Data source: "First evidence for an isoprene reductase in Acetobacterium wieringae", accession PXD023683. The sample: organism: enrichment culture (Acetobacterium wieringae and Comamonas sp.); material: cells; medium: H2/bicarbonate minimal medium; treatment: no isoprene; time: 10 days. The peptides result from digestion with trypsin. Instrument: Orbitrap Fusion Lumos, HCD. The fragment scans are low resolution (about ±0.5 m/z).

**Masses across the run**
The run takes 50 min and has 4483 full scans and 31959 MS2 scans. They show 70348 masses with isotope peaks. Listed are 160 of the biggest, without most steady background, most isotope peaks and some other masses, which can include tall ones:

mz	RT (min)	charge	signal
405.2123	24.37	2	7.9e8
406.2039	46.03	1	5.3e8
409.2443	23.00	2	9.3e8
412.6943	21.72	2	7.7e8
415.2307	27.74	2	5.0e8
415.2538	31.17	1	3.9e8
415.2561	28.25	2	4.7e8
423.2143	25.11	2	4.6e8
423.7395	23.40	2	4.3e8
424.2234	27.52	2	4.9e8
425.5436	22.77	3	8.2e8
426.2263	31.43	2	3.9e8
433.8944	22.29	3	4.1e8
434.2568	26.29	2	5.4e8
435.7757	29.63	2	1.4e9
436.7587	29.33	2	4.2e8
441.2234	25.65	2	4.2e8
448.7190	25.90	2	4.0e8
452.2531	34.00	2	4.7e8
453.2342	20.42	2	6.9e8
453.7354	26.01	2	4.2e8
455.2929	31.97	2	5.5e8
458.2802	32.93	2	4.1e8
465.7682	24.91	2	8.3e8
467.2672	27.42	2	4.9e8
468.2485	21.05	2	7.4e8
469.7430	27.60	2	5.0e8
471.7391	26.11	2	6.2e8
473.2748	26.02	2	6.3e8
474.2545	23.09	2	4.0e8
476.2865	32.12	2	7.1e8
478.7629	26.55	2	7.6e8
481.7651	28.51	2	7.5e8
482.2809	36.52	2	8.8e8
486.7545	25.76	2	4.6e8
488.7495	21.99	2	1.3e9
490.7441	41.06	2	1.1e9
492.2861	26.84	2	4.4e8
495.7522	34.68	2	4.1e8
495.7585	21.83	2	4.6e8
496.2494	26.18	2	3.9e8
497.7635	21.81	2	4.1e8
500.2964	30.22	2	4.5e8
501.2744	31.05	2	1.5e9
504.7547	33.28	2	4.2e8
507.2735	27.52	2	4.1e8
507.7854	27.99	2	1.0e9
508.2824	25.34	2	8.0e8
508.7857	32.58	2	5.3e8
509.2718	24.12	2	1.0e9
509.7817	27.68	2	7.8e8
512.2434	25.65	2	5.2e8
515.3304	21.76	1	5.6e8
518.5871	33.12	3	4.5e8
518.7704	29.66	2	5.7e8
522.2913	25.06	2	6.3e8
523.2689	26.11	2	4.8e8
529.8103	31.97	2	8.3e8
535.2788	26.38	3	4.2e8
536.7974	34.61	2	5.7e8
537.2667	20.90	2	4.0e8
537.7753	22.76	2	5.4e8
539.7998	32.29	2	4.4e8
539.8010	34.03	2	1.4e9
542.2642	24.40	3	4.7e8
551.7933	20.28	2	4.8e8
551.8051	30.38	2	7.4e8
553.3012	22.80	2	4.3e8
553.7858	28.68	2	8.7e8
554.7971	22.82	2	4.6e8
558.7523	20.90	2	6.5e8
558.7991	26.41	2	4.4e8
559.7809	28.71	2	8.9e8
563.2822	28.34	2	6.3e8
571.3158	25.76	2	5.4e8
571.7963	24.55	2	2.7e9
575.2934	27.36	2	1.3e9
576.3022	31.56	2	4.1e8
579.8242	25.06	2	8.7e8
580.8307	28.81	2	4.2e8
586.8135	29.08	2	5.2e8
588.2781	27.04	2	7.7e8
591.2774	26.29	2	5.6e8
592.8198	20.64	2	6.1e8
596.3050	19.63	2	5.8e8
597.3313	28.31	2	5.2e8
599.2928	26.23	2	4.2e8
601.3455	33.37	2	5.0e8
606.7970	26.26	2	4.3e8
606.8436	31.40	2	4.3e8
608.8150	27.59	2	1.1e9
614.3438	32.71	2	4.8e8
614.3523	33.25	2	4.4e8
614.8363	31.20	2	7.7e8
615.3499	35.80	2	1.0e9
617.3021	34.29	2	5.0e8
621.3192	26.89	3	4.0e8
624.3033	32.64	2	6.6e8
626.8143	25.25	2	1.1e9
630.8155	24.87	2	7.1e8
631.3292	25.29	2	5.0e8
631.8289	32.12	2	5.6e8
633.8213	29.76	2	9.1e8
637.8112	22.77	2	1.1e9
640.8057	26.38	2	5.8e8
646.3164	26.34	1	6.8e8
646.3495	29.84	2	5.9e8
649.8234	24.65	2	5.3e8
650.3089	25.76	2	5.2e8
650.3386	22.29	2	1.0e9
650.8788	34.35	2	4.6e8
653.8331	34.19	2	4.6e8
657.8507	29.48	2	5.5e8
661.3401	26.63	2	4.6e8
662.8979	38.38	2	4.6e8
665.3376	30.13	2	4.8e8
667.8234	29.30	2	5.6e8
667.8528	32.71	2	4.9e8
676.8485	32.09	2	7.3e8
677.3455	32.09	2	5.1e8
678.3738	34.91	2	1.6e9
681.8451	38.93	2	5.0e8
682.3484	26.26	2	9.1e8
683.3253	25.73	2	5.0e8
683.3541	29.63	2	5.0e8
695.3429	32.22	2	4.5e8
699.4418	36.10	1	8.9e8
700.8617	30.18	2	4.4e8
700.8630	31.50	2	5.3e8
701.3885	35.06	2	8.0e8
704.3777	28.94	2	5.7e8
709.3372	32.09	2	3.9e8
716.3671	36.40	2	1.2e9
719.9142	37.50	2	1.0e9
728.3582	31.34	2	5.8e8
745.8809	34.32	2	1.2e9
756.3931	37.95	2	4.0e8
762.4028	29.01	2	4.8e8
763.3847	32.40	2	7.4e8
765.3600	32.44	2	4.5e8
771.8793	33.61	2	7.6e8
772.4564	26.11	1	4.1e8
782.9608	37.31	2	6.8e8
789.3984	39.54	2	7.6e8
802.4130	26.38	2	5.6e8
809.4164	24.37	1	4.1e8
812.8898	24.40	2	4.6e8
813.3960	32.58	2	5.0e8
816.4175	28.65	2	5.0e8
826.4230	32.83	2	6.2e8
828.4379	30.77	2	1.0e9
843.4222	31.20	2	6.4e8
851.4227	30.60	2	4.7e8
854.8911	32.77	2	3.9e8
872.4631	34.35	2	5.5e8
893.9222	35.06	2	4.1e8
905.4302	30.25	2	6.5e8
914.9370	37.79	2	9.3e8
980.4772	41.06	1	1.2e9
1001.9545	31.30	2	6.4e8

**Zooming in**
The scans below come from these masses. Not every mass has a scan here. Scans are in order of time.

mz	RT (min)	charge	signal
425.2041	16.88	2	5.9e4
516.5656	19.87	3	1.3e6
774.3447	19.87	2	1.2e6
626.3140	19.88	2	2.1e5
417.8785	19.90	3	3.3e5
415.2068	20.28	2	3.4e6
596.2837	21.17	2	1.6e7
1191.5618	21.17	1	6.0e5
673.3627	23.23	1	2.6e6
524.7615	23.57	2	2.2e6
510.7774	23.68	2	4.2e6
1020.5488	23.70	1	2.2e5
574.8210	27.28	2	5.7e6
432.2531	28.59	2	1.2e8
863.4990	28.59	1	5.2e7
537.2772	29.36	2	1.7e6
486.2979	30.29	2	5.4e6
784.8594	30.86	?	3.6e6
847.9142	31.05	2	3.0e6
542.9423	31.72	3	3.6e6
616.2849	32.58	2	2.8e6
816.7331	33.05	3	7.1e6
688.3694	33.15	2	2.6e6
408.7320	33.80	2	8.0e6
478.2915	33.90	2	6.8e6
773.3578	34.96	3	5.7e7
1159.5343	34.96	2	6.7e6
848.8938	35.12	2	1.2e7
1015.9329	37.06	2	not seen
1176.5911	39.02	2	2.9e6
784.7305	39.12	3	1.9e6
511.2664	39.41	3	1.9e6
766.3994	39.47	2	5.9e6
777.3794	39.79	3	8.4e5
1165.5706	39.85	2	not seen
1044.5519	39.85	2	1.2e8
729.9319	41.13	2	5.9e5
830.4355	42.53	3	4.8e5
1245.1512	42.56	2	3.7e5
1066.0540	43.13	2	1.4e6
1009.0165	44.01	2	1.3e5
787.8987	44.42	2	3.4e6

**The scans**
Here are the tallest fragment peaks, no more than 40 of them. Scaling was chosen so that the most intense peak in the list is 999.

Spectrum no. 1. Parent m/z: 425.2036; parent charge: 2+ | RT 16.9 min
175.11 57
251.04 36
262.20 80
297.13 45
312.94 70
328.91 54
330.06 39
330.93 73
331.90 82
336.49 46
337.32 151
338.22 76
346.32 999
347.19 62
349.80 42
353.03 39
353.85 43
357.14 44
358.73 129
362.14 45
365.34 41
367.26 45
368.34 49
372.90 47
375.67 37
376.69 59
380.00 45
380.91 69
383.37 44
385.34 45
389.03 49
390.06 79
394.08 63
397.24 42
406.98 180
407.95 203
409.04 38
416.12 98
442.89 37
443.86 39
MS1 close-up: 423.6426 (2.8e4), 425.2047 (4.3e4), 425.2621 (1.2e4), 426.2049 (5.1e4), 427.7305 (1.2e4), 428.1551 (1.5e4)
Annotated peaks: nothing assigned
Proposed peptide: unassigned

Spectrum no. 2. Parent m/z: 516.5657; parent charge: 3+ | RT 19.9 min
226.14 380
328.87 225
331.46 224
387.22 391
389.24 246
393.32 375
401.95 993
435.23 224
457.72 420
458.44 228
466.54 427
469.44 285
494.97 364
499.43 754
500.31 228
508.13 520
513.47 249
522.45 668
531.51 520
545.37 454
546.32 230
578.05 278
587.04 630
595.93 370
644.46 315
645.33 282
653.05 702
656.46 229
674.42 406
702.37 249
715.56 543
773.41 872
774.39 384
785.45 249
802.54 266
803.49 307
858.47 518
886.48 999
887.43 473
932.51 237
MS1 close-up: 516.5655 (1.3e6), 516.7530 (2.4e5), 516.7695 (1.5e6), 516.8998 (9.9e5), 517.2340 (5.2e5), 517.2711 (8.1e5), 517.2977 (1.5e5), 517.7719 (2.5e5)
Annotated peaks: y(6)-H2O^2+ at 328.87 | y(3) at 389.24 | y(9)^2+ at 531.51 | y(5) at 545.37 | y(10)^2+ at 595.93 | y(11)^2+ at 653.05 | y(6)-H2O at 656.46 | y(6) at 674.42 | y(7)-H2O at 785.45 | y(7) at 803.49 | y(8) at 932.51
Proposed peptide: ENNEEEEEGVNKK [99%]

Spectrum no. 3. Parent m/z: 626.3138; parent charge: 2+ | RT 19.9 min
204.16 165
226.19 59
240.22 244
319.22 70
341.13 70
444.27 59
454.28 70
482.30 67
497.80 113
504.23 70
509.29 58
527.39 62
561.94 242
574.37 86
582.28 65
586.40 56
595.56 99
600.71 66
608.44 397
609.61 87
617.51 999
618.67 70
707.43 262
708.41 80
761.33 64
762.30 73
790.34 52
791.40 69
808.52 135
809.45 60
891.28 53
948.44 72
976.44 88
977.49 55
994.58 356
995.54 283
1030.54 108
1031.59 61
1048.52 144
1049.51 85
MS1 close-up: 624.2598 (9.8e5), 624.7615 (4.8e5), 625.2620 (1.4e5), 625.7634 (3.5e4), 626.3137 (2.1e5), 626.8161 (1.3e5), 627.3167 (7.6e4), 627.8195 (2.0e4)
Annotated peaks: y(2) at 204.16 | b(2)-H2O at 240.22 | y(3) at 319.22 | b(4) at 444.27 | y(4) at 482.30 | y(9)^2+ at 497.80 | b(5)-H2O at 527.39 | y(10)^2+ at 561.94 | p-H2O^2+ at 617.51 | y(6) at 707.43 | y(6) M+1 at 708.41 | y(7)-NH3 at 791.40 | y(7) at 808.52 | y(7) M+1 at 809.45 | y(9)-H2O at 976.44 | y(9) at 994.58 | y(9) M+1 at 995.54 | b(9)-H2O at 1030.54 | b(9) at 1048.52 | b(9) M+1 at 1049.51
Proposed peptide: EKGETPKYDGK [99%]

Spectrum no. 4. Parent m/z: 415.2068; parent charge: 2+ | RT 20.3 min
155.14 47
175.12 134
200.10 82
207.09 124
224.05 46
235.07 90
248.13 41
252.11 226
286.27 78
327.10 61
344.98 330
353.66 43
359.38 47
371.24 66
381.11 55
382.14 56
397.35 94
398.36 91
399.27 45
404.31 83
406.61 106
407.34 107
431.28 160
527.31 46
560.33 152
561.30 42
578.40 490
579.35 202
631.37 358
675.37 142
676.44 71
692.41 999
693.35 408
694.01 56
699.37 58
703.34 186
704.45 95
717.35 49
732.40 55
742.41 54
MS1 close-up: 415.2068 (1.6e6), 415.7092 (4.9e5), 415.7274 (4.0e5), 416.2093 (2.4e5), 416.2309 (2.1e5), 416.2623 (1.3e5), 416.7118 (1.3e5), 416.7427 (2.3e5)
Annotated peaks: y(1) at 175.12 | a(2) at 224.05 | b(2)-NH3 at 235.07 | b(2) at 252.11 | y(2)-NH3 at 286.27 | a(3) at 371.24 | b(3)-H2O at 381.11 | b(3)-NH3 at 382.14 | y(4) at 431.28 | b(5) at 527.31 | y(5)-H2O at 560.33 | y(5) at 578.40 | y(5) M+1 at 579.35 | y(6)-NH3 at 675.37 | y(6)-NH3 M+1 at 676.44 | y(6) at 692.41 | y(6) M+1 at 693.35
Proposed peptide: HNFGAQR [99%]

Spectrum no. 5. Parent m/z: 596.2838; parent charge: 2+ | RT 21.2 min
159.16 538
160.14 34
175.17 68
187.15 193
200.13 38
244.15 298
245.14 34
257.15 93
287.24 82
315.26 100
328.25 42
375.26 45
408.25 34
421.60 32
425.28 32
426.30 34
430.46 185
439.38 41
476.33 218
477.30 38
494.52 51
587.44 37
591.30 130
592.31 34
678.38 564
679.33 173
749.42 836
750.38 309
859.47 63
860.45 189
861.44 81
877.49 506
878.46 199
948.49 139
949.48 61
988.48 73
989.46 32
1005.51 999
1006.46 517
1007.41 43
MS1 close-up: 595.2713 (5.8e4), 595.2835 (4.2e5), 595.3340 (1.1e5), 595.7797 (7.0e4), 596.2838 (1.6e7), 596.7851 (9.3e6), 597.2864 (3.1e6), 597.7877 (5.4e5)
Annotated peaks: a(2) at 159.16 | y(1) at 175.17 | b(2) at 187.15 | b(3) at 244.15 | a(4) at 287.24 | b(4) at 315.26 | y(3) at 375.26 | b(5)-H2O at 425.28 | b(5)-NH3 at 426.30 | y(8)-H2O^2+ at 430.46 | y(8)^2+ at 439.38 | y(4) at 476.33 | y(4) M+1 at 477.30 | p-H2O^2+ at 587.44 | y(5) at 591.30 | y(5) M+1 at 592.31 | y(6) at 678.38 | y(6) M+1 at 679.33 | y(7) at 749.42 | y(7) M+1 at 750.38 | y(8)-H2O at 859.47 | y(8)-NH3 or a(10) at 860.45 | y(8) at 877.49 | y(8) M+1 at 878.46 | y(9) at 948.49 | y(9) M+1 at 949.48 | y(10)-NH3 at 988.48 | y(10) at 1005.51 | y(10) M+1 at 1006.46
Proposed peptide: SVGAQASDTAER [99%]

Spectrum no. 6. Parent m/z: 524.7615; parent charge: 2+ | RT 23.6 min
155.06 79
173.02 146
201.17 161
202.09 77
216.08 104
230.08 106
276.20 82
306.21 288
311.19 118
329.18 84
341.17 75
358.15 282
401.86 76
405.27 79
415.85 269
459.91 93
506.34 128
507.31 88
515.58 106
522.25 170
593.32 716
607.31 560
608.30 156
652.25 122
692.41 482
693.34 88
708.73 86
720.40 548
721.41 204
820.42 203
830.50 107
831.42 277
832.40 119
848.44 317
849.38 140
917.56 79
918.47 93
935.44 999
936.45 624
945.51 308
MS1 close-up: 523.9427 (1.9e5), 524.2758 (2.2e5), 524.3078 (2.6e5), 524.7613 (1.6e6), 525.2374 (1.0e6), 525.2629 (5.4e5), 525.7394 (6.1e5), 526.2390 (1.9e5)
Annotated peaks: a(2) at 173.02 | b(2) at 201.17 | y(2) at 276.20 | b(3)-H2O at 311.19 | b(3) at 329.18 | y(3) at 405.27 | y(7)-H2O^2+ at 415.85 | y(5) at 607.31 | y(5) M+1 at 608.30 | y(6) at 720.40 | y(6) M+1 at 721.41 | y(7)-H2O at 830.50 | y(7)-NH3 at 831.42 | y(7)-NH3 M+1 at 832.40 | y(7) at 848.44 | y(7) M+1 at 849.38 | y(8)-H2O at 917.56 | y(8)-NH3 at 918.47 | y(8) at 935.44 | y(8) M+1 at 936.45
Proposed peptide: ISQLSDEEK [99%]

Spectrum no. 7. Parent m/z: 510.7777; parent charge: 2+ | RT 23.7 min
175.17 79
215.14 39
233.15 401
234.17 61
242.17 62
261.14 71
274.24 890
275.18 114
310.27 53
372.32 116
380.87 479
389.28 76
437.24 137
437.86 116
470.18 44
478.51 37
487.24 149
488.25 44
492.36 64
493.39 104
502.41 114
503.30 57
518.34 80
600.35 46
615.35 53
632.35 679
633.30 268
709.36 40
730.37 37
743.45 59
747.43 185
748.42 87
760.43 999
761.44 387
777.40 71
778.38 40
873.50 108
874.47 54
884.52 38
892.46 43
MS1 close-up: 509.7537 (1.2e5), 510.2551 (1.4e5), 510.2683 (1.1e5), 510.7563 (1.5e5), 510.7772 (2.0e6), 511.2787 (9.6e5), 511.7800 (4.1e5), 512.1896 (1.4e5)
Annotated peaks: y(1) at 175.17 | a(2) at 233.15 | b(2) at 261.14 | y(2) at 274.24 | b(3)-NH3 or y(3)-NH3 at 372.32 | y(6)^2+ at 380.87 | y(7)^2+ at 437.24 | b(4) at 503.30 | y(4) at 518.34 | y(5) at 632.35 | y(5) M+1 at 633.30 | b(6)-NH3 at 730.37 | y(6)-NH3 at 743.45 | b(6) at 747.43 | b(6) M+1 at 748.42 | y(6) at 760.43 | y(6) M+1 at 761.44 | y(7) at 873.50 | y(7) M+1 at 874.47
Proposed peptide: FLKNEDVR [99%]

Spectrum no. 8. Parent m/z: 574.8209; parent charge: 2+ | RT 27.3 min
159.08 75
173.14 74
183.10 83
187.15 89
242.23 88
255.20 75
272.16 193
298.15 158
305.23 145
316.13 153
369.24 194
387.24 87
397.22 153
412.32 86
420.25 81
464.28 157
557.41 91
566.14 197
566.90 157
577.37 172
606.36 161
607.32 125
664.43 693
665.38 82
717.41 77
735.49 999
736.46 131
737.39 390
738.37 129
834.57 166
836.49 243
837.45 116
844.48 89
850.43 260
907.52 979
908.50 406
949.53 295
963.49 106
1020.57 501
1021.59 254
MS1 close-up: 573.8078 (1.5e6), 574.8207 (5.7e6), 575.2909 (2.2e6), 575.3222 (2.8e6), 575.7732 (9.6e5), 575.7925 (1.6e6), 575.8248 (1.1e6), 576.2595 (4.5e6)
Annotated peaks: b(2) at 242.23 | y(3) at 305.23 | y(7)^2+ at 369.24 | b(4) at 412.32 | y(4) at 420.25 | p-H2O^2+ at 566.14 | y(6) at 606.36 | y(7) at 737.39 | y(7) M+1 at 738.37 | y(8) at 836.49 | y(8) M+1 at 837.45 | b(8) at 844.48 | y(9) at 907.52 | y(9) M+1 at 908.50 | y(10) at 1020.57 | y(10) M+1 at 1021.59
Proposed peptide: KLAVMSVDSAK [99%]

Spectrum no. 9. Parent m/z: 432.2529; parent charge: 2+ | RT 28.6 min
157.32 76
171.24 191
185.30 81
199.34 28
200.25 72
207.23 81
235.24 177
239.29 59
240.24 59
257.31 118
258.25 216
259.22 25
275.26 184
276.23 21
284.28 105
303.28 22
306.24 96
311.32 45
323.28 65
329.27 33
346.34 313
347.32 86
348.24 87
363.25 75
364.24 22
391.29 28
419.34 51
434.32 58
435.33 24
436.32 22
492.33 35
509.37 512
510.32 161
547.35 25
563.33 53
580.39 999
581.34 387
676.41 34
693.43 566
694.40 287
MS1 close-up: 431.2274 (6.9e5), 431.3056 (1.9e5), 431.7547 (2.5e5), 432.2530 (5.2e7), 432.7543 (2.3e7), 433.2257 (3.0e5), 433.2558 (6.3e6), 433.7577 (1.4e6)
Annotated peaks: b(2) at 171.24 | y(2)-H2O at 257.31 | y(2)-NH3 at 258.25 | y(2) at 275.26 | b(3) at 284.28 | y(3)-NH3 at 329.27 | y(3) at 346.34 | y(4)-NH3 at 492.33 | y(4) at 509.37 | y(4) M+1 at 510.32 | y(5)-NH3 at 563.33 | y(5) at 580.39 | y(5) M+1 at 581.34 | y(6)-NH3 at 676.41 | y(6) at 693.43 | y(6) M+1 at 694.40
Proposed peptide: GLIAYAQK [99%]

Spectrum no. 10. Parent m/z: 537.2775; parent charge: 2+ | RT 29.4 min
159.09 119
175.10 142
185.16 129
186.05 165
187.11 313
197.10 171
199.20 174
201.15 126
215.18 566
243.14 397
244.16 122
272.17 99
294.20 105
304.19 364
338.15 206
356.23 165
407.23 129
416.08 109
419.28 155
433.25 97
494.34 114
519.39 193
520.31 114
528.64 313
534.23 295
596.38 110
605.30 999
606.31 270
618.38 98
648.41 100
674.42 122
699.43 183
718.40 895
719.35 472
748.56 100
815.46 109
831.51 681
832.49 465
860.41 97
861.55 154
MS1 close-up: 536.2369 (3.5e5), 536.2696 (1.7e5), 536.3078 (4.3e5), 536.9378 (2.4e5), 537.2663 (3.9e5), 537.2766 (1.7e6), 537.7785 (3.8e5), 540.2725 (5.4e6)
Annotated peaks: y(1) at 175.10 | a(2) at 215.18 | b(2) at 243.14 | y(2) at 304.19 | b(3)-H2O at 338.15 | b(3) at 356.23 | y(3) at 419.28 | p-H2O^2+ at 528.64 | y(4) at 534.23 | y(5) at 605.30 | y(5) M+1 at 606.31 | y(6) at 718.40 | y(6) M+1 at 719.35 | y(7) at 831.51 | y(7) M+1 at 832.49
Proposed peptide: EIILADDER [99%]

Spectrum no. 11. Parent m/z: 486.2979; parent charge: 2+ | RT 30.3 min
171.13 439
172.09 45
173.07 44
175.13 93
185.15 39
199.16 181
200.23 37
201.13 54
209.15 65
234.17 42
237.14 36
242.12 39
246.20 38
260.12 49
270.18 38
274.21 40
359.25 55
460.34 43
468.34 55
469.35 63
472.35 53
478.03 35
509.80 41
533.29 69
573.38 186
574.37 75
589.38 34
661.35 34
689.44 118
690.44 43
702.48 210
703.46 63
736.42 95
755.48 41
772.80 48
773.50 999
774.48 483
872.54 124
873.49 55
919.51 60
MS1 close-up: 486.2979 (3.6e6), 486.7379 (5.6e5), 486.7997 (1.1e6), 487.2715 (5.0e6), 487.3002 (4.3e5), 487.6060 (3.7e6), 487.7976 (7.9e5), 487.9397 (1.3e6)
Annotated peaks: a(2) at 171.13 | y(1) at 175.13 | b(2) at 199.16 | a(3) at 242.12 | y(2) at 246.20 | b(3) at 270.18 | y(3) at 359.25 | y(4) at 472.35 | y(5) at 573.38 | y(5) M+1 at 574.37 | y(6) at 702.48 | y(6) M+1 at 703.46 | y(7)-H2O at 755.48 | y(7) at 773.50 | y(7) M+1 at 774.48 | y(8) at 872.54 | y(8) M+1 at 873.49
Proposed peptide: VVAETLIAR [99%]

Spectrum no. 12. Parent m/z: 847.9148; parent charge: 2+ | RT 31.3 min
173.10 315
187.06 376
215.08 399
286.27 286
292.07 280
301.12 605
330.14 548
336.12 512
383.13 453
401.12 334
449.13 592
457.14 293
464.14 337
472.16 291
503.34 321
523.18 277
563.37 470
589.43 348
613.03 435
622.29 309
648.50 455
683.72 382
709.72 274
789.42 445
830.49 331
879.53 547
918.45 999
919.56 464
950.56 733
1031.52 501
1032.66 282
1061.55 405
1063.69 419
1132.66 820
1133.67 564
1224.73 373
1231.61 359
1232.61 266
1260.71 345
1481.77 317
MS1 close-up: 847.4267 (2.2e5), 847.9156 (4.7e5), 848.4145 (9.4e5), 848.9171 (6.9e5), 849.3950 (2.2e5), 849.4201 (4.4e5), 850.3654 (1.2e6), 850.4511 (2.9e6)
Annotated peaks: b(2) at 173.10 | b(3) at 336.12 | b(4) at 464.14 | y(5) at 503.34 | b(5) at 563.37 | y(8) at 789.42 | y(9) at 918.45 | y(9) M+1 at 919.56 | y(10) at 1031.52 | y(10) M+1 at 1032.66 | y(11) at 1132.66 | y(11) M+1 at 1133.67 | y(12) at 1231.61 | y(12) M+1 at 1232.61
Proposed peptide: DGYQVTIEGNN(+0.98)ASVVK [70%] / DGYQVTIEGN(+0.98)NASVVK [30%]

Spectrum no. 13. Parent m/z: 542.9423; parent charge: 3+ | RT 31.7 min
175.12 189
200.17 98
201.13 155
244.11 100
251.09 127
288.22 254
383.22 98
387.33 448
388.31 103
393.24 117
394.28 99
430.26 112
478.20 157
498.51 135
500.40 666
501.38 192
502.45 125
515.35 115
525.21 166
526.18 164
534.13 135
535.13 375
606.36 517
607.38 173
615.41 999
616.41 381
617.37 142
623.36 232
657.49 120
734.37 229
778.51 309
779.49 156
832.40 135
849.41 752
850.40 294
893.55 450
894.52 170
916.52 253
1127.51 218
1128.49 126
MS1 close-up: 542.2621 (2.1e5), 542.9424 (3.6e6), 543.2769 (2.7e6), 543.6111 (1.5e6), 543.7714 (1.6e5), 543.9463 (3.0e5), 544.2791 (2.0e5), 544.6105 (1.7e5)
Annotated peaks: y(1) at 175.12 | y(2) at 288.22 | y(3) at 387.33 | y(3) M+1 at 388.31 | b(4) at 478.20 | y(4) at 500.40 | y(4) M+1 at 501.38 | b(6) at 606.36 | b(6) M+1 at 607.38 | y(5) at 615.41 | y(5) M+1 at 616.41 | b(7) at 734.37 | y(6) at 778.51 | y(6) M+1 at 779.49 | b(8)-NH3 at 832.40 | b(8) at 849.41 | b(8) M+1 at 850.40 | y(7) at 893.55 | y(7) M+1 at 894.52 | b(10) at 1127.51 | b(10) M+1 at 1128.49
Proposed peptide: KGYEGAQDYDLVLR [99%]

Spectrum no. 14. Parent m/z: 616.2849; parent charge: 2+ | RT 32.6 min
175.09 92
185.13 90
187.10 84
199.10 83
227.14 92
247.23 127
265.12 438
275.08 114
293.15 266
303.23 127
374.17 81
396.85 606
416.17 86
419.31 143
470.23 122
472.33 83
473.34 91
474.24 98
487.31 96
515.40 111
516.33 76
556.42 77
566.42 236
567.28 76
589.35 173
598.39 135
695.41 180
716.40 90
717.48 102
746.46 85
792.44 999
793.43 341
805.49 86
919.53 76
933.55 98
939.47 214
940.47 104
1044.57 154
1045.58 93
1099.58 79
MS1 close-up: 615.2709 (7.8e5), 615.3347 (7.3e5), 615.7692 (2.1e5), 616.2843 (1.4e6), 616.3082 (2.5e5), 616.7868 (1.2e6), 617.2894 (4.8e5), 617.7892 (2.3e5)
Annotated peaks: y(2)-NH3 at 187.10 | a(2) at 265.12 | b(2)-H2O at 275.08 | b(2) at 293.15 | y(7)^2+ at 396.85 | y(4) at 419.31 | y(8)^2+ at 470.23 | y(5) at 566.42 | y(5) M+1 at 567.28 | y(6) at 695.41 | y(7) at 792.44 | y(7) M+1 at 793.43 | y(8) at 939.47 | y(8) M+1 at 940.47
Proposed peptide: EYFPEFSQGK [95%]

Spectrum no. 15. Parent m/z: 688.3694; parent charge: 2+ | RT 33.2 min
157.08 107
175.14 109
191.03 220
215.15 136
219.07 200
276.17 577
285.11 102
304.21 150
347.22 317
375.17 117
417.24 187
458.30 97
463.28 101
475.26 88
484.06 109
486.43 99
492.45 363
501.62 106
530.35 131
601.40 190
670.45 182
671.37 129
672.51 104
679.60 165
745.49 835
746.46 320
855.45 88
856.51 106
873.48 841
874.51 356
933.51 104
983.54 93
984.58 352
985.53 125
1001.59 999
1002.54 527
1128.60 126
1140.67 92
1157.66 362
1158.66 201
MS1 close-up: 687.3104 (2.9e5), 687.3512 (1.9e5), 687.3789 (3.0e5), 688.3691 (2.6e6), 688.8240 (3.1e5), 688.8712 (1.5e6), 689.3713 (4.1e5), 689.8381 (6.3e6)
Annotated peaks: y(1)-H2O at 157.08 | y(1) at 175.14 | a(2) at 191.03 | b(2) at 219.07 | b(3) at 276.17 | y(2) at 304.21 | a(4) at 347.22 | b(4) at 375.17 | y(3) at 417.24 | a(5) at 475.26 | y(9)-H2O^2+ at 492.45 | y(9)^2+ at 501.62 | y(4) at 530.35 | y(5) at 601.40 | y(6)-H2O or b(7)-H2O at 670.45 | p-H2O^2+ at 679.60 | y(7) at 745.49 | y(7) M+1 at 746.46 | y(8)-H2O at 855.45 | y(8)-NH3 at 856.51 | y(8) at 873.48 | y(8) M+1 at 874.51 | y(9)-H2O at 983.54 | y(9)-NH3 at 984.58 | y(9)-NH3 M+1 at 985.53 | y(9) at 1001.59 | y(9) M+1 at 1002.54 | y(11)-NH3 at 1140.67 | y(11) at 1157.66 | y(11) M+1 at 1158.66
Proposed peptide: AFGVQQGSALLER [99%]

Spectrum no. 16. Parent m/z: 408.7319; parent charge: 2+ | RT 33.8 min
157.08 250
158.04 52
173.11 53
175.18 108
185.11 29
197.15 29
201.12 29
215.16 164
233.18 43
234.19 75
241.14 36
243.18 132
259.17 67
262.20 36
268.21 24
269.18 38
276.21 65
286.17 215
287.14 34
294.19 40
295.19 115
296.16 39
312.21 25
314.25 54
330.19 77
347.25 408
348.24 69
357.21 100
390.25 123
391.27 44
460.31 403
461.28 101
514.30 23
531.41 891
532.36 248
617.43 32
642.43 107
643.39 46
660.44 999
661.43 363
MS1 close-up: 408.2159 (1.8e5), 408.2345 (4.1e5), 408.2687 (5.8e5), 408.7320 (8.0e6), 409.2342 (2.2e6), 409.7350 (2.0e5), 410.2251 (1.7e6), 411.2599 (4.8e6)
Annotated peaks: b(1) at 157.08 | y(1) at 175.18 | y(2)-NH3 at 259.17 | b(2)-H2O at 268.21 | y(2) at 276.21 | b(2) at 286.17 | y(3)-NH3 at 330.19 | y(3) at 347.25 | b(3) at 357.21 | y(4) at 460.31 | y(4) M+1 at 461.28 | y(5)-NH3 at 514.30 | y(5) at 531.41 | y(5) M+1 at 532.36 | b(6) at 642.43 | y(6) at 660.44 | y(6) M+1 at 661.43
Proposed peptide: (+43.01)-IEAIATR [80%] / something unlisted [20%]

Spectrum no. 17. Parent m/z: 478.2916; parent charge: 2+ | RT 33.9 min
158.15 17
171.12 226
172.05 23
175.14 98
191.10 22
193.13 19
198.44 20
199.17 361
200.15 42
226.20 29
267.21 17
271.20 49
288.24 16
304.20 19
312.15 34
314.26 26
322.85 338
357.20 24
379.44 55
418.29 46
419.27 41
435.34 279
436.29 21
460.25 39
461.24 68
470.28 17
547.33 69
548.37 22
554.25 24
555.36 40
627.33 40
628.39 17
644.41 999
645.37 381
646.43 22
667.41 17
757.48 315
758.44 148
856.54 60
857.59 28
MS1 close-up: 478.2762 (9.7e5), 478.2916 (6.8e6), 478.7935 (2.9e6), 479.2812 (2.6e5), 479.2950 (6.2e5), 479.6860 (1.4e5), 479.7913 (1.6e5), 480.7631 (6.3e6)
Annotated peaks: y(1)-NH3 at 158.15 | a(2) at 171.12 | y(1) at 175.14 | b(2) at 199.17 | y(2)-NH3 at 271.20 | y(2) at 288.24 | b(3) at 312.15 | y(5)^2+ at 322.85 | y(6)^2+ at 379.44 | y(3) at 419.27 | y(4) at 547.33 | y(4) M+1 at 548.37 | y(5)-NH3 at 627.33 | y(5)-NH3 M+1 at 628.39 | y(5) at 644.41 | y(5) M+1 at 645.37 | y(6) at 757.48 | y(6) M+1 at 758.44 | y(7) at 856.54 | y(7) M+1 at 857.59
Proposed peptide: VVIPQMIR [99%]

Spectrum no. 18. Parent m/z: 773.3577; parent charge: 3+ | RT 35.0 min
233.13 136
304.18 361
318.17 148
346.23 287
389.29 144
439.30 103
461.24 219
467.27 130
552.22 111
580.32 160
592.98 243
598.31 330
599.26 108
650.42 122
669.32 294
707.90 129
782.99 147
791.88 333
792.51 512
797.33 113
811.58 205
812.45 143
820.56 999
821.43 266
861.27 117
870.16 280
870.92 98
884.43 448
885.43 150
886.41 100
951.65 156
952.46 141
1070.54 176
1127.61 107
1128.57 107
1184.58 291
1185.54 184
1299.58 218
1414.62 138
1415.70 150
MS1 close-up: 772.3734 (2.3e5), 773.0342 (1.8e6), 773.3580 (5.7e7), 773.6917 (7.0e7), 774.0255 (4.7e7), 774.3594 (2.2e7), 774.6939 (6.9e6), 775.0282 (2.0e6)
Annotated peaks: b(3) at 304.18 | y(3) at 346.23 | a(4) at 389.29 | y(4) at 461.24 | b(5) or y(5)-H2O at 580.32 | y(11)^2+ at 592.98 | y(5) at 598.31 | y(5) M+1 at 599.26 | y(12)^2+ at 650.42 | y(6) at 669.32 | y(13)^2+ at 707.90 | y(15)-H2O^2+ at 782.99 | y(15)^2+ at 791.88 | y(7) at 797.33 | y(16)-H2O^2+ at 811.58 | y(16)^2+ at 820.56 | y(17)^2+ at 870.16 | y(8) at 884.43 | y(8) M+1 at 885.43 | y(18)^2+ at 951.65 | y(9) at 1070.54 | y(10) at 1127.61 | y(11) at 1184.58 | y(11) M+1 at 1185.54 | y(12) at 1299.58 | y(13) at 1414.62 | y(13) M+1 at 1415.70
Proposed peptide: VGFIYVGPADDGGWSQAHDNGR [99%]

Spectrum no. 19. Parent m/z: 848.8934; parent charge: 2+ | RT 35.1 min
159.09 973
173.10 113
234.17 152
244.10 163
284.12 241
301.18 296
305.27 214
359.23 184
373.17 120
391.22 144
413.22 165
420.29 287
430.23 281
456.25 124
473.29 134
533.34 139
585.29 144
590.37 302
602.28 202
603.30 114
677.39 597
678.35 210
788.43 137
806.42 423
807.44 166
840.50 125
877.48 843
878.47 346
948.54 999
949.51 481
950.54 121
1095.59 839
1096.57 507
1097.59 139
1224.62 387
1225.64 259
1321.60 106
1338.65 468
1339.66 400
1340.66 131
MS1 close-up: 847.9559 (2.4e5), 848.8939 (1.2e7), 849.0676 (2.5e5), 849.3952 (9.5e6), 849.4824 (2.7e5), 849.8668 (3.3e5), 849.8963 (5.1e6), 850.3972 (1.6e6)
Annotated peaks: imm(W) at 159.09 | b(2) at 173.10 | y(2) at 234.17 | y(3) at 305.27 | b(3) at 359.23 | y(4) at 420.29 | y(9)-H2O^2+ at 430.23 | b(4)-NH3 at 456.25 | b(4) at 473.29 | y(5) at 533.34 | b(5)-NH3 at 585.29 | y(6) at 590.37 | b(5) at 602.28 | y(7) at 677.39 | y(7) M+1 at 678.35 | y(8)-H2O at 788.43 | y(8) at 806.42 | y(8) M+1 at 807.44 | y(9) at 877.48 | y(9) M+1 at 878.47 | y(10) at 948.54 | y(10) M+1 at 949.51 | y(11) at 1095.59 | y(11) M+1 at 1096.57 | y(12) at 1224.62 | y(12) M+1 at 1225.64 | y(13)-NH3 at 1321.60 | y(13) at 1338.65 | y(13) M+1 at 1339.66
Proposed peptide: TAWNEFAAESGLDASK [99%]

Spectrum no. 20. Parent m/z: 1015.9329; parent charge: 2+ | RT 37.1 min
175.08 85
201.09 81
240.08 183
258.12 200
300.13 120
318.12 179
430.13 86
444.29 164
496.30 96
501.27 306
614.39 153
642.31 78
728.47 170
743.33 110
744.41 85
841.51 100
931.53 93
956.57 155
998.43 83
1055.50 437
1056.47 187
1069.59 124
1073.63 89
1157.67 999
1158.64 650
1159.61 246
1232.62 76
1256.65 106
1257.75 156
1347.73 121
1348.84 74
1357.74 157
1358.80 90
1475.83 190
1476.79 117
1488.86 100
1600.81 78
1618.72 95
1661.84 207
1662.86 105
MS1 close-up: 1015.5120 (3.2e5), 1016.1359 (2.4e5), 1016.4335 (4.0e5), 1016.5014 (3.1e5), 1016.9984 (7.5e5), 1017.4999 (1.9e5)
Annotated peaks: a(2) at 175.08 | b(3)-H2O at 300.13 | b(3) at 318.12 | y(4) at 496.30 | y(13)^2+ at 743.33 | y(9) at 1055.50 | y(9) M+1 at 1056.47 | b(10) at 1073.63 | y(14) at 1600.81
Proposed peptide: AMDIDTDVDPGEFEDSFK [90%]

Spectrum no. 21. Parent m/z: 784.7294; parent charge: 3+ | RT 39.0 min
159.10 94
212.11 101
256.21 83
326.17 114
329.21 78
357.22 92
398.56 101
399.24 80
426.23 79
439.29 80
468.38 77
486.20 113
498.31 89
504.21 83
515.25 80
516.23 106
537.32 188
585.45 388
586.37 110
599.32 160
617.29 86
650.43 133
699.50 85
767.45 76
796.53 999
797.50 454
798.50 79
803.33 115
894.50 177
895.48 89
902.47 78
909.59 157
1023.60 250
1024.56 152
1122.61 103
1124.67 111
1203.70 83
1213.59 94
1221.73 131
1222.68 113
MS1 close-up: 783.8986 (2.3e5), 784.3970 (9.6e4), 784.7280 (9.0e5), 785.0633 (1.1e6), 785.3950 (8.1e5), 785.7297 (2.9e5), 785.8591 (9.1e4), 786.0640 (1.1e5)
Annotated peaks: imm(W) at 159.10 | b(3)-H2O at 256.21 | b(4)-H2O at 357.22 | b(5)-H2O at 486.20 | b(5) at 504.21 | y(5) at 585.45 | y(5) M+1 at 586.37 | b(6)-H2O at 599.32 | b(6) at 617.29 | y(6) at 699.50 | y(7) at 796.53 | y(7) M+1 at 797.50 | b(7) at 803.33 | b(8) at 902.47 | y(8) at 909.59 | y(9) at 1023.60 | y(9) M+1 at 1024.56 | y(10) at 1124.67 | y(11)-H2O at 1203.70 | y(11) at 1221.73 | y(11) M+1 at 1222.68
Proposed peptide: TDGTELWVDNPTNLPNPVEIK [99%]

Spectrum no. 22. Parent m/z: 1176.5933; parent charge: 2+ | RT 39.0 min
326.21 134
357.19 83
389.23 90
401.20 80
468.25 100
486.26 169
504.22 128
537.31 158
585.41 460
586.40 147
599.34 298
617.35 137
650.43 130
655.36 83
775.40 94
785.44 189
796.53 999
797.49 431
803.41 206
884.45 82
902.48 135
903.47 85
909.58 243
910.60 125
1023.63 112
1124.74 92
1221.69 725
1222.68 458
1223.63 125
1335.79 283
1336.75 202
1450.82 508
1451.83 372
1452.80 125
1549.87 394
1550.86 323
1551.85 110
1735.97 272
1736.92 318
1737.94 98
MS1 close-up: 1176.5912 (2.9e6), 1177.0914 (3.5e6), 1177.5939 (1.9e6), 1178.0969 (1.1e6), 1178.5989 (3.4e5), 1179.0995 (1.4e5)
Same neutral mass as scan 21, in a different charge state and at about the same time. Recurring here: scan 21's b(7), b(8), y(5), y(7), y(8), y(9), y(10) and y(11).
Annotated peaks: b(4)-H2O at 357.19 | y(3) at 389.23 | b(5)-H2O at 486.26 | b(5) at 504.22 | y(5) at 585.41 | y(5) M+1 at 586.40 | b(6)-H2O at 599.34 | b(6) at 617.35 | a(7) at 775.40 | b(7)-H2O at 785.44 | y(7) at 796.53 | y(7) M+1 at 797.49 | b(7) at 803.41 | b(8)-H2O at 884.45 | b(8) at 902.48 | b(8) M+1 at 903.47 | y(8) at 909.58 | y(8) M+1 at 910.60 | y(9) at 1023.63 | y(10) at 1124.74 | y(11) at 1221.69 | y(11) M+1 at 1222.68 | y(12) at 1335.79 | y(12) M+1 at 1336.75 | y(13) at 1450.82 | y(13) M+1 at 1451.83 | y(14) at 1549.87 | y(14) M+1 at 1550.86 | y(15) at 1735.97 | y(15) M+1 at 1736.92
Proposed peptide: TDGTELWVDNPTNLPNPVEIK [99%]

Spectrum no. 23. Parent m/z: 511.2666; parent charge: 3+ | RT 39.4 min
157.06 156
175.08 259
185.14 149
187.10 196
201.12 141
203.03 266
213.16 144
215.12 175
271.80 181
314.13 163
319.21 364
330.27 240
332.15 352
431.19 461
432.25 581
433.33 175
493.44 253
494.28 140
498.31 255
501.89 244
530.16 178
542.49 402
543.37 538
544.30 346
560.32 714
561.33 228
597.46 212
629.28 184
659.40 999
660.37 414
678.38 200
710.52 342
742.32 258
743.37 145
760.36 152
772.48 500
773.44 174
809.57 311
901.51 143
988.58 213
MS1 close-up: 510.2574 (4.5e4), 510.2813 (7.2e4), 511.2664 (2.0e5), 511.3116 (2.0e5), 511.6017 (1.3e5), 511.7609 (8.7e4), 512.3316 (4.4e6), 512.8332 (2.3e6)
Annotated peaks: a(2) at 175.08 | b(2)-H2O at 185.14 | b(2) at 203.03 | b(3)-H2O at 314.13 | y(3) at 319.21 | y(6)^2+ at 330.27 | b(3) at 332.15 | b(4) at 431.19 | y(4) at 432.25 | y(4) M+1 at 433.33 | y(5) at 560.32 | y(5) M+1 at 561.33 | y(6) at 659.40 | y(6) M+1 at 660.37 | b(7)-H2O at 742.32 | b(7)-H2O M+1 at 743.37 | b(7) at 760.36 | y(7) at 772.48 | y(7) M+1 at 773.44 | y(8) at 901.51 | y(9) at 988.58
Proposed peptide: SDEVLSELVQLGDK [99%]

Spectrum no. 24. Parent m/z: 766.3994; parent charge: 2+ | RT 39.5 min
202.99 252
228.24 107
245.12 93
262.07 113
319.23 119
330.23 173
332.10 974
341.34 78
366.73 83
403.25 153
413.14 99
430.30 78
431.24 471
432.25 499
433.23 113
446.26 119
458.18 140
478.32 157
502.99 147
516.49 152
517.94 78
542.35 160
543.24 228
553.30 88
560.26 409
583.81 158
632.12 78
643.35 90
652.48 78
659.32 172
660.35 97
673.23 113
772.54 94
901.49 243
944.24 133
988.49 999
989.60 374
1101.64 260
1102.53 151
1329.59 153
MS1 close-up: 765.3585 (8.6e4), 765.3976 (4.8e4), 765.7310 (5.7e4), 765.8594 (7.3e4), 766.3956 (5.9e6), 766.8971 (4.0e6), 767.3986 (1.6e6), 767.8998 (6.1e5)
The same neutral mass as scan 23, at another charge and at about the same time. Recurring here: that scan's b(4), y(3), y(4), y(5), y(6), y(7), y(8) and y(9).
Annotated peaks: b(2) at 202.99 | y(2)-NH3 at 245.12 | y(2) at 262.07 | y(3) at 319.23 | b(3) at 332.10 | a(4) at 403.25 | b(4)-H2O at 413.14 | b(4) at 431.24 | y(4) at 432.25 | y(4) M+1 at 433.23 | y(5)-H2O or y(10)-H2O^2+ at 542.35 | y(5)-NH3 at 543.24 | y(5) at 560.26 | y(6) at 659.32 | y(6) M+1 at 660.35 | y(7) at 772.54 | y(8) at 901.49 | y(9) at 988.49 | y(9) M+1 at 989.60 | y(10) at 1101.64 | y(10) M+1 at 1102.53 | y(12) at 1329.59
Proposed peptide: SDEVLSELVQLGDK [99%]

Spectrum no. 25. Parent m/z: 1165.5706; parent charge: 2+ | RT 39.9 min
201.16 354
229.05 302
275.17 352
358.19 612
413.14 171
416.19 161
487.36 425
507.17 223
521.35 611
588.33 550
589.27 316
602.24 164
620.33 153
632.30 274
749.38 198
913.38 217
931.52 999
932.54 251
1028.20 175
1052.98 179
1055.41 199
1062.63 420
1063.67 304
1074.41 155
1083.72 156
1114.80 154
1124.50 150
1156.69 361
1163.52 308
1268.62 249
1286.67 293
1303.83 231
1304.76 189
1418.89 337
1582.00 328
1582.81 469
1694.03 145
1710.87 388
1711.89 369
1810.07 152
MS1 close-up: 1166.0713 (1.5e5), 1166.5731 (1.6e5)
Annotated peaks: a(2) at 201.16 | b(2) at 229.05 | y(2) at 275.17 | b(3) at 358.19 | y(4) at 487.36 | b(4) at 521.35 | y(5) at 588.33 | b(5)-H2O at 602.24 | b(5) at 620.33 | b(6) at 749.38 | y(8) at 931.52 | y(8) M+1 at 932.54 | y(9) at 1062.63 | y(9) M+1 at 1063.67 | b(18)-H2O^2+ at 1083.72 | p-H2O^2+ at 1156.69 | b(10) at 1268.62 | y(11)-NH3 at 1286.67 | y(11) at 1303.83 | y(11) M+1 at 1304.76 | y(12) at 1418.89 | y(13) at 1582.00 | y(14) at 1710.87 | y(14) M+1 at 1711.89 | y(15) at 1810.07
Proposed peptide: DLEYVEYDQLMPFVTPDKK [99%]

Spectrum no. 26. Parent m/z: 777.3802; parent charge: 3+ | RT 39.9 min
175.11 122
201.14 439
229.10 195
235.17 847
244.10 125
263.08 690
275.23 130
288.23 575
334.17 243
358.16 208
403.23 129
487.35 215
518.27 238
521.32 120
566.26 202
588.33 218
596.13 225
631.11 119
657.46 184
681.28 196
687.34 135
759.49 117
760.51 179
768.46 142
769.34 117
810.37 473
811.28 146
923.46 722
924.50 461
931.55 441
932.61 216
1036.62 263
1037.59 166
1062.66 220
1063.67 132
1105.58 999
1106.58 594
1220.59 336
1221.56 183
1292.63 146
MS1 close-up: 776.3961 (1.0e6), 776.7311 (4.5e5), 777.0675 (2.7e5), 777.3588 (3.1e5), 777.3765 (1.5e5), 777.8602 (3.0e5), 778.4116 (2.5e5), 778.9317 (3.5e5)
The same neutral mass as scan 25, at another charge and at about the same time. The peaks in common include scan 25's b(2), b(3), b(4), y(2), y(4), y(5), y(8) and y(9).
Annotated peaks: a(2) at 201.14 | b(2) at 229.10 | y(4)^2+ at 244.10 | y(2) at 275.23 | b(3) at 358.16 | y(4) at 487.35 | b(4) at 521.32 | y(5) at 588.33 | y(6) at 687.34 | y(8) at 931.55 | y(8) M+1 at 932.61 | y(9) at 1062.66 | y(9) M+1 at 1063.67
Proposed peptide: DLEYVEYDQLMPFVTPDKK [99%]

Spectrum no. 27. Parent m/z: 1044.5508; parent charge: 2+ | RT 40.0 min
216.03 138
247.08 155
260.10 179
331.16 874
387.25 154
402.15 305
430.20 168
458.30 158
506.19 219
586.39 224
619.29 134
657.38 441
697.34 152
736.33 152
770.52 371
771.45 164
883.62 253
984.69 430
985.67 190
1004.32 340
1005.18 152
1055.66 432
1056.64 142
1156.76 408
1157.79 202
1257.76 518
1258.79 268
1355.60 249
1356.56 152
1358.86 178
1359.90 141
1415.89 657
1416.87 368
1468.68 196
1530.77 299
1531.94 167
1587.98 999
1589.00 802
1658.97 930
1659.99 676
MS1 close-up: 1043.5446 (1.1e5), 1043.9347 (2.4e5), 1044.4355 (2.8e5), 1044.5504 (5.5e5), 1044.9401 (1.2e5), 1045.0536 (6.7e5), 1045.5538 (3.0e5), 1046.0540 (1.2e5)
Annotated peaks: b(2) at 216.03 | b(3) at 331.16 | y(3) at 387.25 | a(4) at 402.15 | b(4) at 430.20 | y(4) at 458.30 | y(5) at 586.39 | y(6) at 657.38 | y(7) at 770.52 | y(7) M+1 at 771.45 | y(8) at 883.62 | y(9) at 984.69 | y(9) M+1 at 985.67 | y(10) at 1055.66 | y(10) M+1 at 1056.64 | y(11) at 1156.76 | y(11) M+1 at 1157.79 | y(12) at 1257.76 | y(12) M+1 at 1258.79 | y(13) at 1358.86 | y(13) M+1 at 1359.90 | y(14) at 1415.89 | y(14) M+1 at 1416.87 | y(15) at 1530.77 | y(15) M+1 at 1531.94 | y(16) at 1587.98 | y(16) M+1 at 1589.00 | y(17) at 1658.97 | y(17) M+1 at 1659.99
Proposed peptide: TNDVAGDGTTTATLLAQAIVR [99%]

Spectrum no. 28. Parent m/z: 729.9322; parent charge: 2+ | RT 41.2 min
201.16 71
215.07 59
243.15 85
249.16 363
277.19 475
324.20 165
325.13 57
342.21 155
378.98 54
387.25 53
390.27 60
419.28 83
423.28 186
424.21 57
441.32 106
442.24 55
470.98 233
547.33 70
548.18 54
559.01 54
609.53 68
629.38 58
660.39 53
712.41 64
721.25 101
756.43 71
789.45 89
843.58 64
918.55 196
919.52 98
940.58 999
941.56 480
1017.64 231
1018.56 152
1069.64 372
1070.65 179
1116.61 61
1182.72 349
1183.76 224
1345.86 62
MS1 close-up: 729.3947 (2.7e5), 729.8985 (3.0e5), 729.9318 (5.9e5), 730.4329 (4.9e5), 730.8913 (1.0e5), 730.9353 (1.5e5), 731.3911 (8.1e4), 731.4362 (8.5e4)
Annotated peaks: a(2) at 249.16 | b(2) at 277.19 | y(3) at 387.25 | b(3) at 390.27 | y(8)^2+ at 470.98 | y(5) at 629.38 | p-H2O^2+ at 721.25 | y(7) at 843.58 | y(8) at 940.58 | y(8) M+1 at 941.56 | y(9) at 1069.64 | y(9) M+1 at 1070.65 | y(10) at 1182.72 | y(10) M+1 at 1183.76 | y(11) at 1345.86
Proposed peptide: IYIEPLTLEVIR [99%]

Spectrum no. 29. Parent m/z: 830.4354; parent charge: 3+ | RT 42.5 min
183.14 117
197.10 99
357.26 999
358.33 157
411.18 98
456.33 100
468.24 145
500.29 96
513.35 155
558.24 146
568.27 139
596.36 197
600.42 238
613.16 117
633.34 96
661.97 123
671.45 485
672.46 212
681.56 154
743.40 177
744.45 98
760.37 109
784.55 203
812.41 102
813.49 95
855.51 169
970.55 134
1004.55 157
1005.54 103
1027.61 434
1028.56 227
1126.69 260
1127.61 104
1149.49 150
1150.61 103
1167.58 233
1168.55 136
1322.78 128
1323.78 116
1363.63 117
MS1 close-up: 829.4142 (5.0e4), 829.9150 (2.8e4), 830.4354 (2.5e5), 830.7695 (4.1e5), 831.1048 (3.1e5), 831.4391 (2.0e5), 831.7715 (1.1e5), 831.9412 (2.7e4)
Annotated peaks: y(3) at 357.26 | y(3) M+1 at 358.33 | b(5)-H2O at 411.18 | y(4) at 456.33 | b(6) at 500.29 | y(5) at 513.35 | b(7)-NH3 at 596.36 | y(6) at 600.42 | y(14)^2+ at 661.97 | y(7) at 671.45 | y(7) M+1 at 672.46 | y(15)^2+ or b(8)-NH3 at 743.40 | b(8) or b(15)^2+ at 760.37 | y(8) at 784.55 | y(9) at 855.51 | y(10) at 970.55 | b(10) at 1004.55 | b(10) M+1 at 1005.54 | y(11) at 1027.61 | y(11) M+1 at 1028.56 | y(12) at 1126.69 | y(12) M+1 at 1127.61 | b(11)-H2O at 1149.49 | b(11)-H2O M+1 at 1150.61 | b(11) at 1167.58 | b(11) M+1 at 1168.55 | y(14) at 1322.78 | y(14) M+1 at 1323.78 | b(13) at 1363.63
Proposed peptide: AGNSVALFEDYPVVGDAIASGVPLK [99%]

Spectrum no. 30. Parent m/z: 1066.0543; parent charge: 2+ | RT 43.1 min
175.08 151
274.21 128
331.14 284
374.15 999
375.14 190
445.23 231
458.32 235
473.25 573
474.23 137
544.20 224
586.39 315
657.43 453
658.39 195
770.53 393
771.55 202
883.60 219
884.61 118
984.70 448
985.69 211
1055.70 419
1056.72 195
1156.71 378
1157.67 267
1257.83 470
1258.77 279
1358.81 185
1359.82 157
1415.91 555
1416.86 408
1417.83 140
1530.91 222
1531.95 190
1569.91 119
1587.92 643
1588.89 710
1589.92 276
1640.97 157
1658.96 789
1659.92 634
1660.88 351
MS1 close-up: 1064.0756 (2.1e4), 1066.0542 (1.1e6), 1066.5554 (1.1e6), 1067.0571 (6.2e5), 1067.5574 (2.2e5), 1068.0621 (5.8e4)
Against scan 27, this peptide measures about 43.01 Da heavier. Shared peaks include scan 27's y(10), y(11), y(12), y(13), y(14), y(15), y(16) and y(17). Shifted by that mass: scan 27's b(3) to 374.15, b(4) to 473.25.
Annotated peaks: y(1) at 175.08 | y(2) at 274.21 | b(3) at 374.15 | b(3) M+1 at 375.14 | a(4) at 445.23 | y(4) at 458.32 | b(4) at 473.25 | b(4) M+1 at 474.23 | b(5) at 544.20 | y(5) at 586.39 | y(6) at 657.43 | y(6) M+1 at 658.39 | y(7) at 770.53 | y(7) M+1 at 771.55 | y(8) at 883.60 | y(8) M+1 at 884.61 | y(9) at 984.70 | y(9) M+1 at 985.69 | y(10) at 1055.70 | y(10) M+1 at 1056.72 | y(11) at 1156.71 | y(11) M+1 at 1157.67 | y(12) at 1257.83 | y(12) M+1 at 1258.77 | y(13) at 1358.81 | y(13) M+1 at 1359.82 | y(14) at 1415.91 | y(14) M+1 at 1416.86 | y(15) at 1530.91 | y(15) M+1 at 1531.95 | y(16)-H2O at 1569.91 | y(16) at 1587.92 | y(16) M+1 at 1588.89 | y(17)-H2O at 1640.97 | y(17) at 1658.96 | y(17) M+1 at 1659.92
Proposed peptide: (+43.01)-TNDVAGDGTTTATLLAQAIVR [80%] / something unlisted [20%]

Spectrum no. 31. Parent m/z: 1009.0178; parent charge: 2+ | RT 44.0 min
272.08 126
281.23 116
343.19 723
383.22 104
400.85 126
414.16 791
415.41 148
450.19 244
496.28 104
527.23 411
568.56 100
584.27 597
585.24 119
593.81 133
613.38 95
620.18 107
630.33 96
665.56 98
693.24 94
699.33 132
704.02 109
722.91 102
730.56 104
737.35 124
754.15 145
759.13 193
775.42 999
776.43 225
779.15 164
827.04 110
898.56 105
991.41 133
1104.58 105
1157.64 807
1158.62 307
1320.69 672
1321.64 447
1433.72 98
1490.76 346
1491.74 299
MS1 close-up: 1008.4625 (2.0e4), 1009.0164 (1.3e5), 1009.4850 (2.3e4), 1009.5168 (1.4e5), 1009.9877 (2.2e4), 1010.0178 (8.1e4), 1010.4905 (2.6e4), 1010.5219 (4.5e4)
Annotated peaks: b(2) at 272.08 | b(3) at 343.19 | b(4) at 414.16 | y(4) at 450.19 | b(5) at 527.23 | b(6) at 584.27 | b(6) M+1 at 585.24 | y(7) at 775.42 | y(7) M+1 at 776.43 | y(11) at 1157.64 | y(11) M+1 at 1158.62 | y(12) at 1320.69 | y(12) M+1 at 1321.64 | y(13) at 1433.72 | y(14) at 1490.76 | y(14) M+1 at 1491.74
Proposed peptide: (+43.01)-DIAALGIYPAVDPLDSTSR [90%]

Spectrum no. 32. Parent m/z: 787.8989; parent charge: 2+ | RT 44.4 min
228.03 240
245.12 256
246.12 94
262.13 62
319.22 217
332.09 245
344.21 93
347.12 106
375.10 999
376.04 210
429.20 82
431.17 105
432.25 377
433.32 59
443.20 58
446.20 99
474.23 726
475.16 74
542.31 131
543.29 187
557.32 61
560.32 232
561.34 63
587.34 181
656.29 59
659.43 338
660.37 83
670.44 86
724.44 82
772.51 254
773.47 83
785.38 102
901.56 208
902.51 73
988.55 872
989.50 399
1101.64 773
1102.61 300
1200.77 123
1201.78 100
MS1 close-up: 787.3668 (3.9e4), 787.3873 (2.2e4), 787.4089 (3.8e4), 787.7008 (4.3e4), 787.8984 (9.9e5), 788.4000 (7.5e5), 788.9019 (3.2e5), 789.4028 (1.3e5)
Compared with scan 24, this peptide measures about 43.00 Da heavier. Shared peaks include scan 24's y(3), y(4), y(5), y(6), y(7), y(8), y(9) and y(10). Shifted by that mass: that scan's b(2) to 246.12, b(3) to 375.10, b(4) to 474.23.
Annotated peaks: b(2)-H2O at 228.03 | y(2)-NH3 at 245.12 | b(2) at 246.12 | y(2) at 262.13 | y(3) at 319.22 | a(3) at 347.12 | b(3) at 375.10 | b(3) M+1 at 376.04 | y(4) at 432.25 | y(4) M+1 at 433.32 | a(4) at 446.20 | b(4) at 474.23 | b(4) M+1 at 475.16 | y(5)-H2O or y(10)-H2O^2+ at 542.31 | y(5)-NH3 at 543.29 | y(5) at 560.32 | y(5) M+1 at 561.34 | b(5) at 587.34 | b(6)-H2O at 656.29 | y(6) at 659.43 | y(6) M+1 at 660.37 | y(7) at 772.51 | y(7) M+1 at 773.47 | b(7)-H2O at 785.38 | y(8) at 901.56 | y(8) M+1 at 902.51 | y(9) at 988.55 | y(9) M+1 at 989.50 | y(10) at 1101.64 | y(10) M+1 at 1102.61 | y(11) at 1200.77 | y(11) M+1 at 1201.78
Proposed peptide: (+43.01)-SDEVLSELVQLGDK [85%] / something unlisted [15%]

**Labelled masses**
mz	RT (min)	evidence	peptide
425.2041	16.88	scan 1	unknown
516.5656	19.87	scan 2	ENNEEEEEGVNKK
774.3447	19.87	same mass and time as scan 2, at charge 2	ENNEEEEEGVNKK
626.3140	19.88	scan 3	EKGETPKYDGK
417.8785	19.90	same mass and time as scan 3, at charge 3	EKGETPKYDGK
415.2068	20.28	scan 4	HNFGAQR
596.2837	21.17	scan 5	SVGAQASDTAER
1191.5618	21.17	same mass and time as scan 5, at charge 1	SVGAQASDTAER
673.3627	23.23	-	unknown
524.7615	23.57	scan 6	ISQLSDEEK
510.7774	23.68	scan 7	FLKNEDVR
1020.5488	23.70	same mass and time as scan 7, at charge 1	FLKNEDVR
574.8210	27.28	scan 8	KLAVMSVDSAK
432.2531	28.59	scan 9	GLIAYAQK
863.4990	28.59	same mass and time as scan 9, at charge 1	GLIAYAQK
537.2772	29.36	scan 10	EIILADDER
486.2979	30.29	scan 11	VVAETLIAR
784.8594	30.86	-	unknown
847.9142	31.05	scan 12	DGYQVTIEGNN(+0.98)ASVVK (site uncertain)
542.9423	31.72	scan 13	KGYEGAQDYDLVLR
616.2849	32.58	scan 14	EYFPEFSQGK
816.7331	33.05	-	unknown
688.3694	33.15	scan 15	AFGVQQGSALLER
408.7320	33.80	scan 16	(+43.01)-IEAIATR (uncertain)
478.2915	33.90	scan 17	VVIPQMIR
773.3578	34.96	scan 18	VGFIYVGPADDGGWSQAHDNGR
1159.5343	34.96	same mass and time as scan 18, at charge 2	VGFIYVGPADDGGWSQAHDNGR
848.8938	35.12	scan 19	TAWNEFAAESGLDASK
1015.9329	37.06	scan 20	AMDIDTDVDPGEFEDSFK
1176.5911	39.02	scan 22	TDGTELWVDNPTNLPNPVEIK
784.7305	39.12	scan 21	TDGTELWVDNPTNLPNPVEIK
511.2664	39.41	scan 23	SDEVLSELVQLGDK
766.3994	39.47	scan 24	SDEVLSELVQLGDK
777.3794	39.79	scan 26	DLEYVEYDQLMPFVTPDKK
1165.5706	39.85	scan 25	DLEYVEYDQLMPFVTPDKK
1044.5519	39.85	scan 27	TNDVAGDGTTTATLLAQAIVR
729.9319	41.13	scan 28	IYIEPLTLEVIR
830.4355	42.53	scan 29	AGNSVALFEDYPVVGDAIASGVPLK
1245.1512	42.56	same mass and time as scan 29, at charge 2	AGNSVALFEDYPVVGDAIASGVPLK
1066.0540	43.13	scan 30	(+43.01)-TNDVAGDGTTTATLLAQAIVR (uncertain)
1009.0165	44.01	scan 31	(+43.01)-DIAALGIYPAVDPLDSTSR
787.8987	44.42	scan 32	(+43.01)-SDEVLSELVQLGDK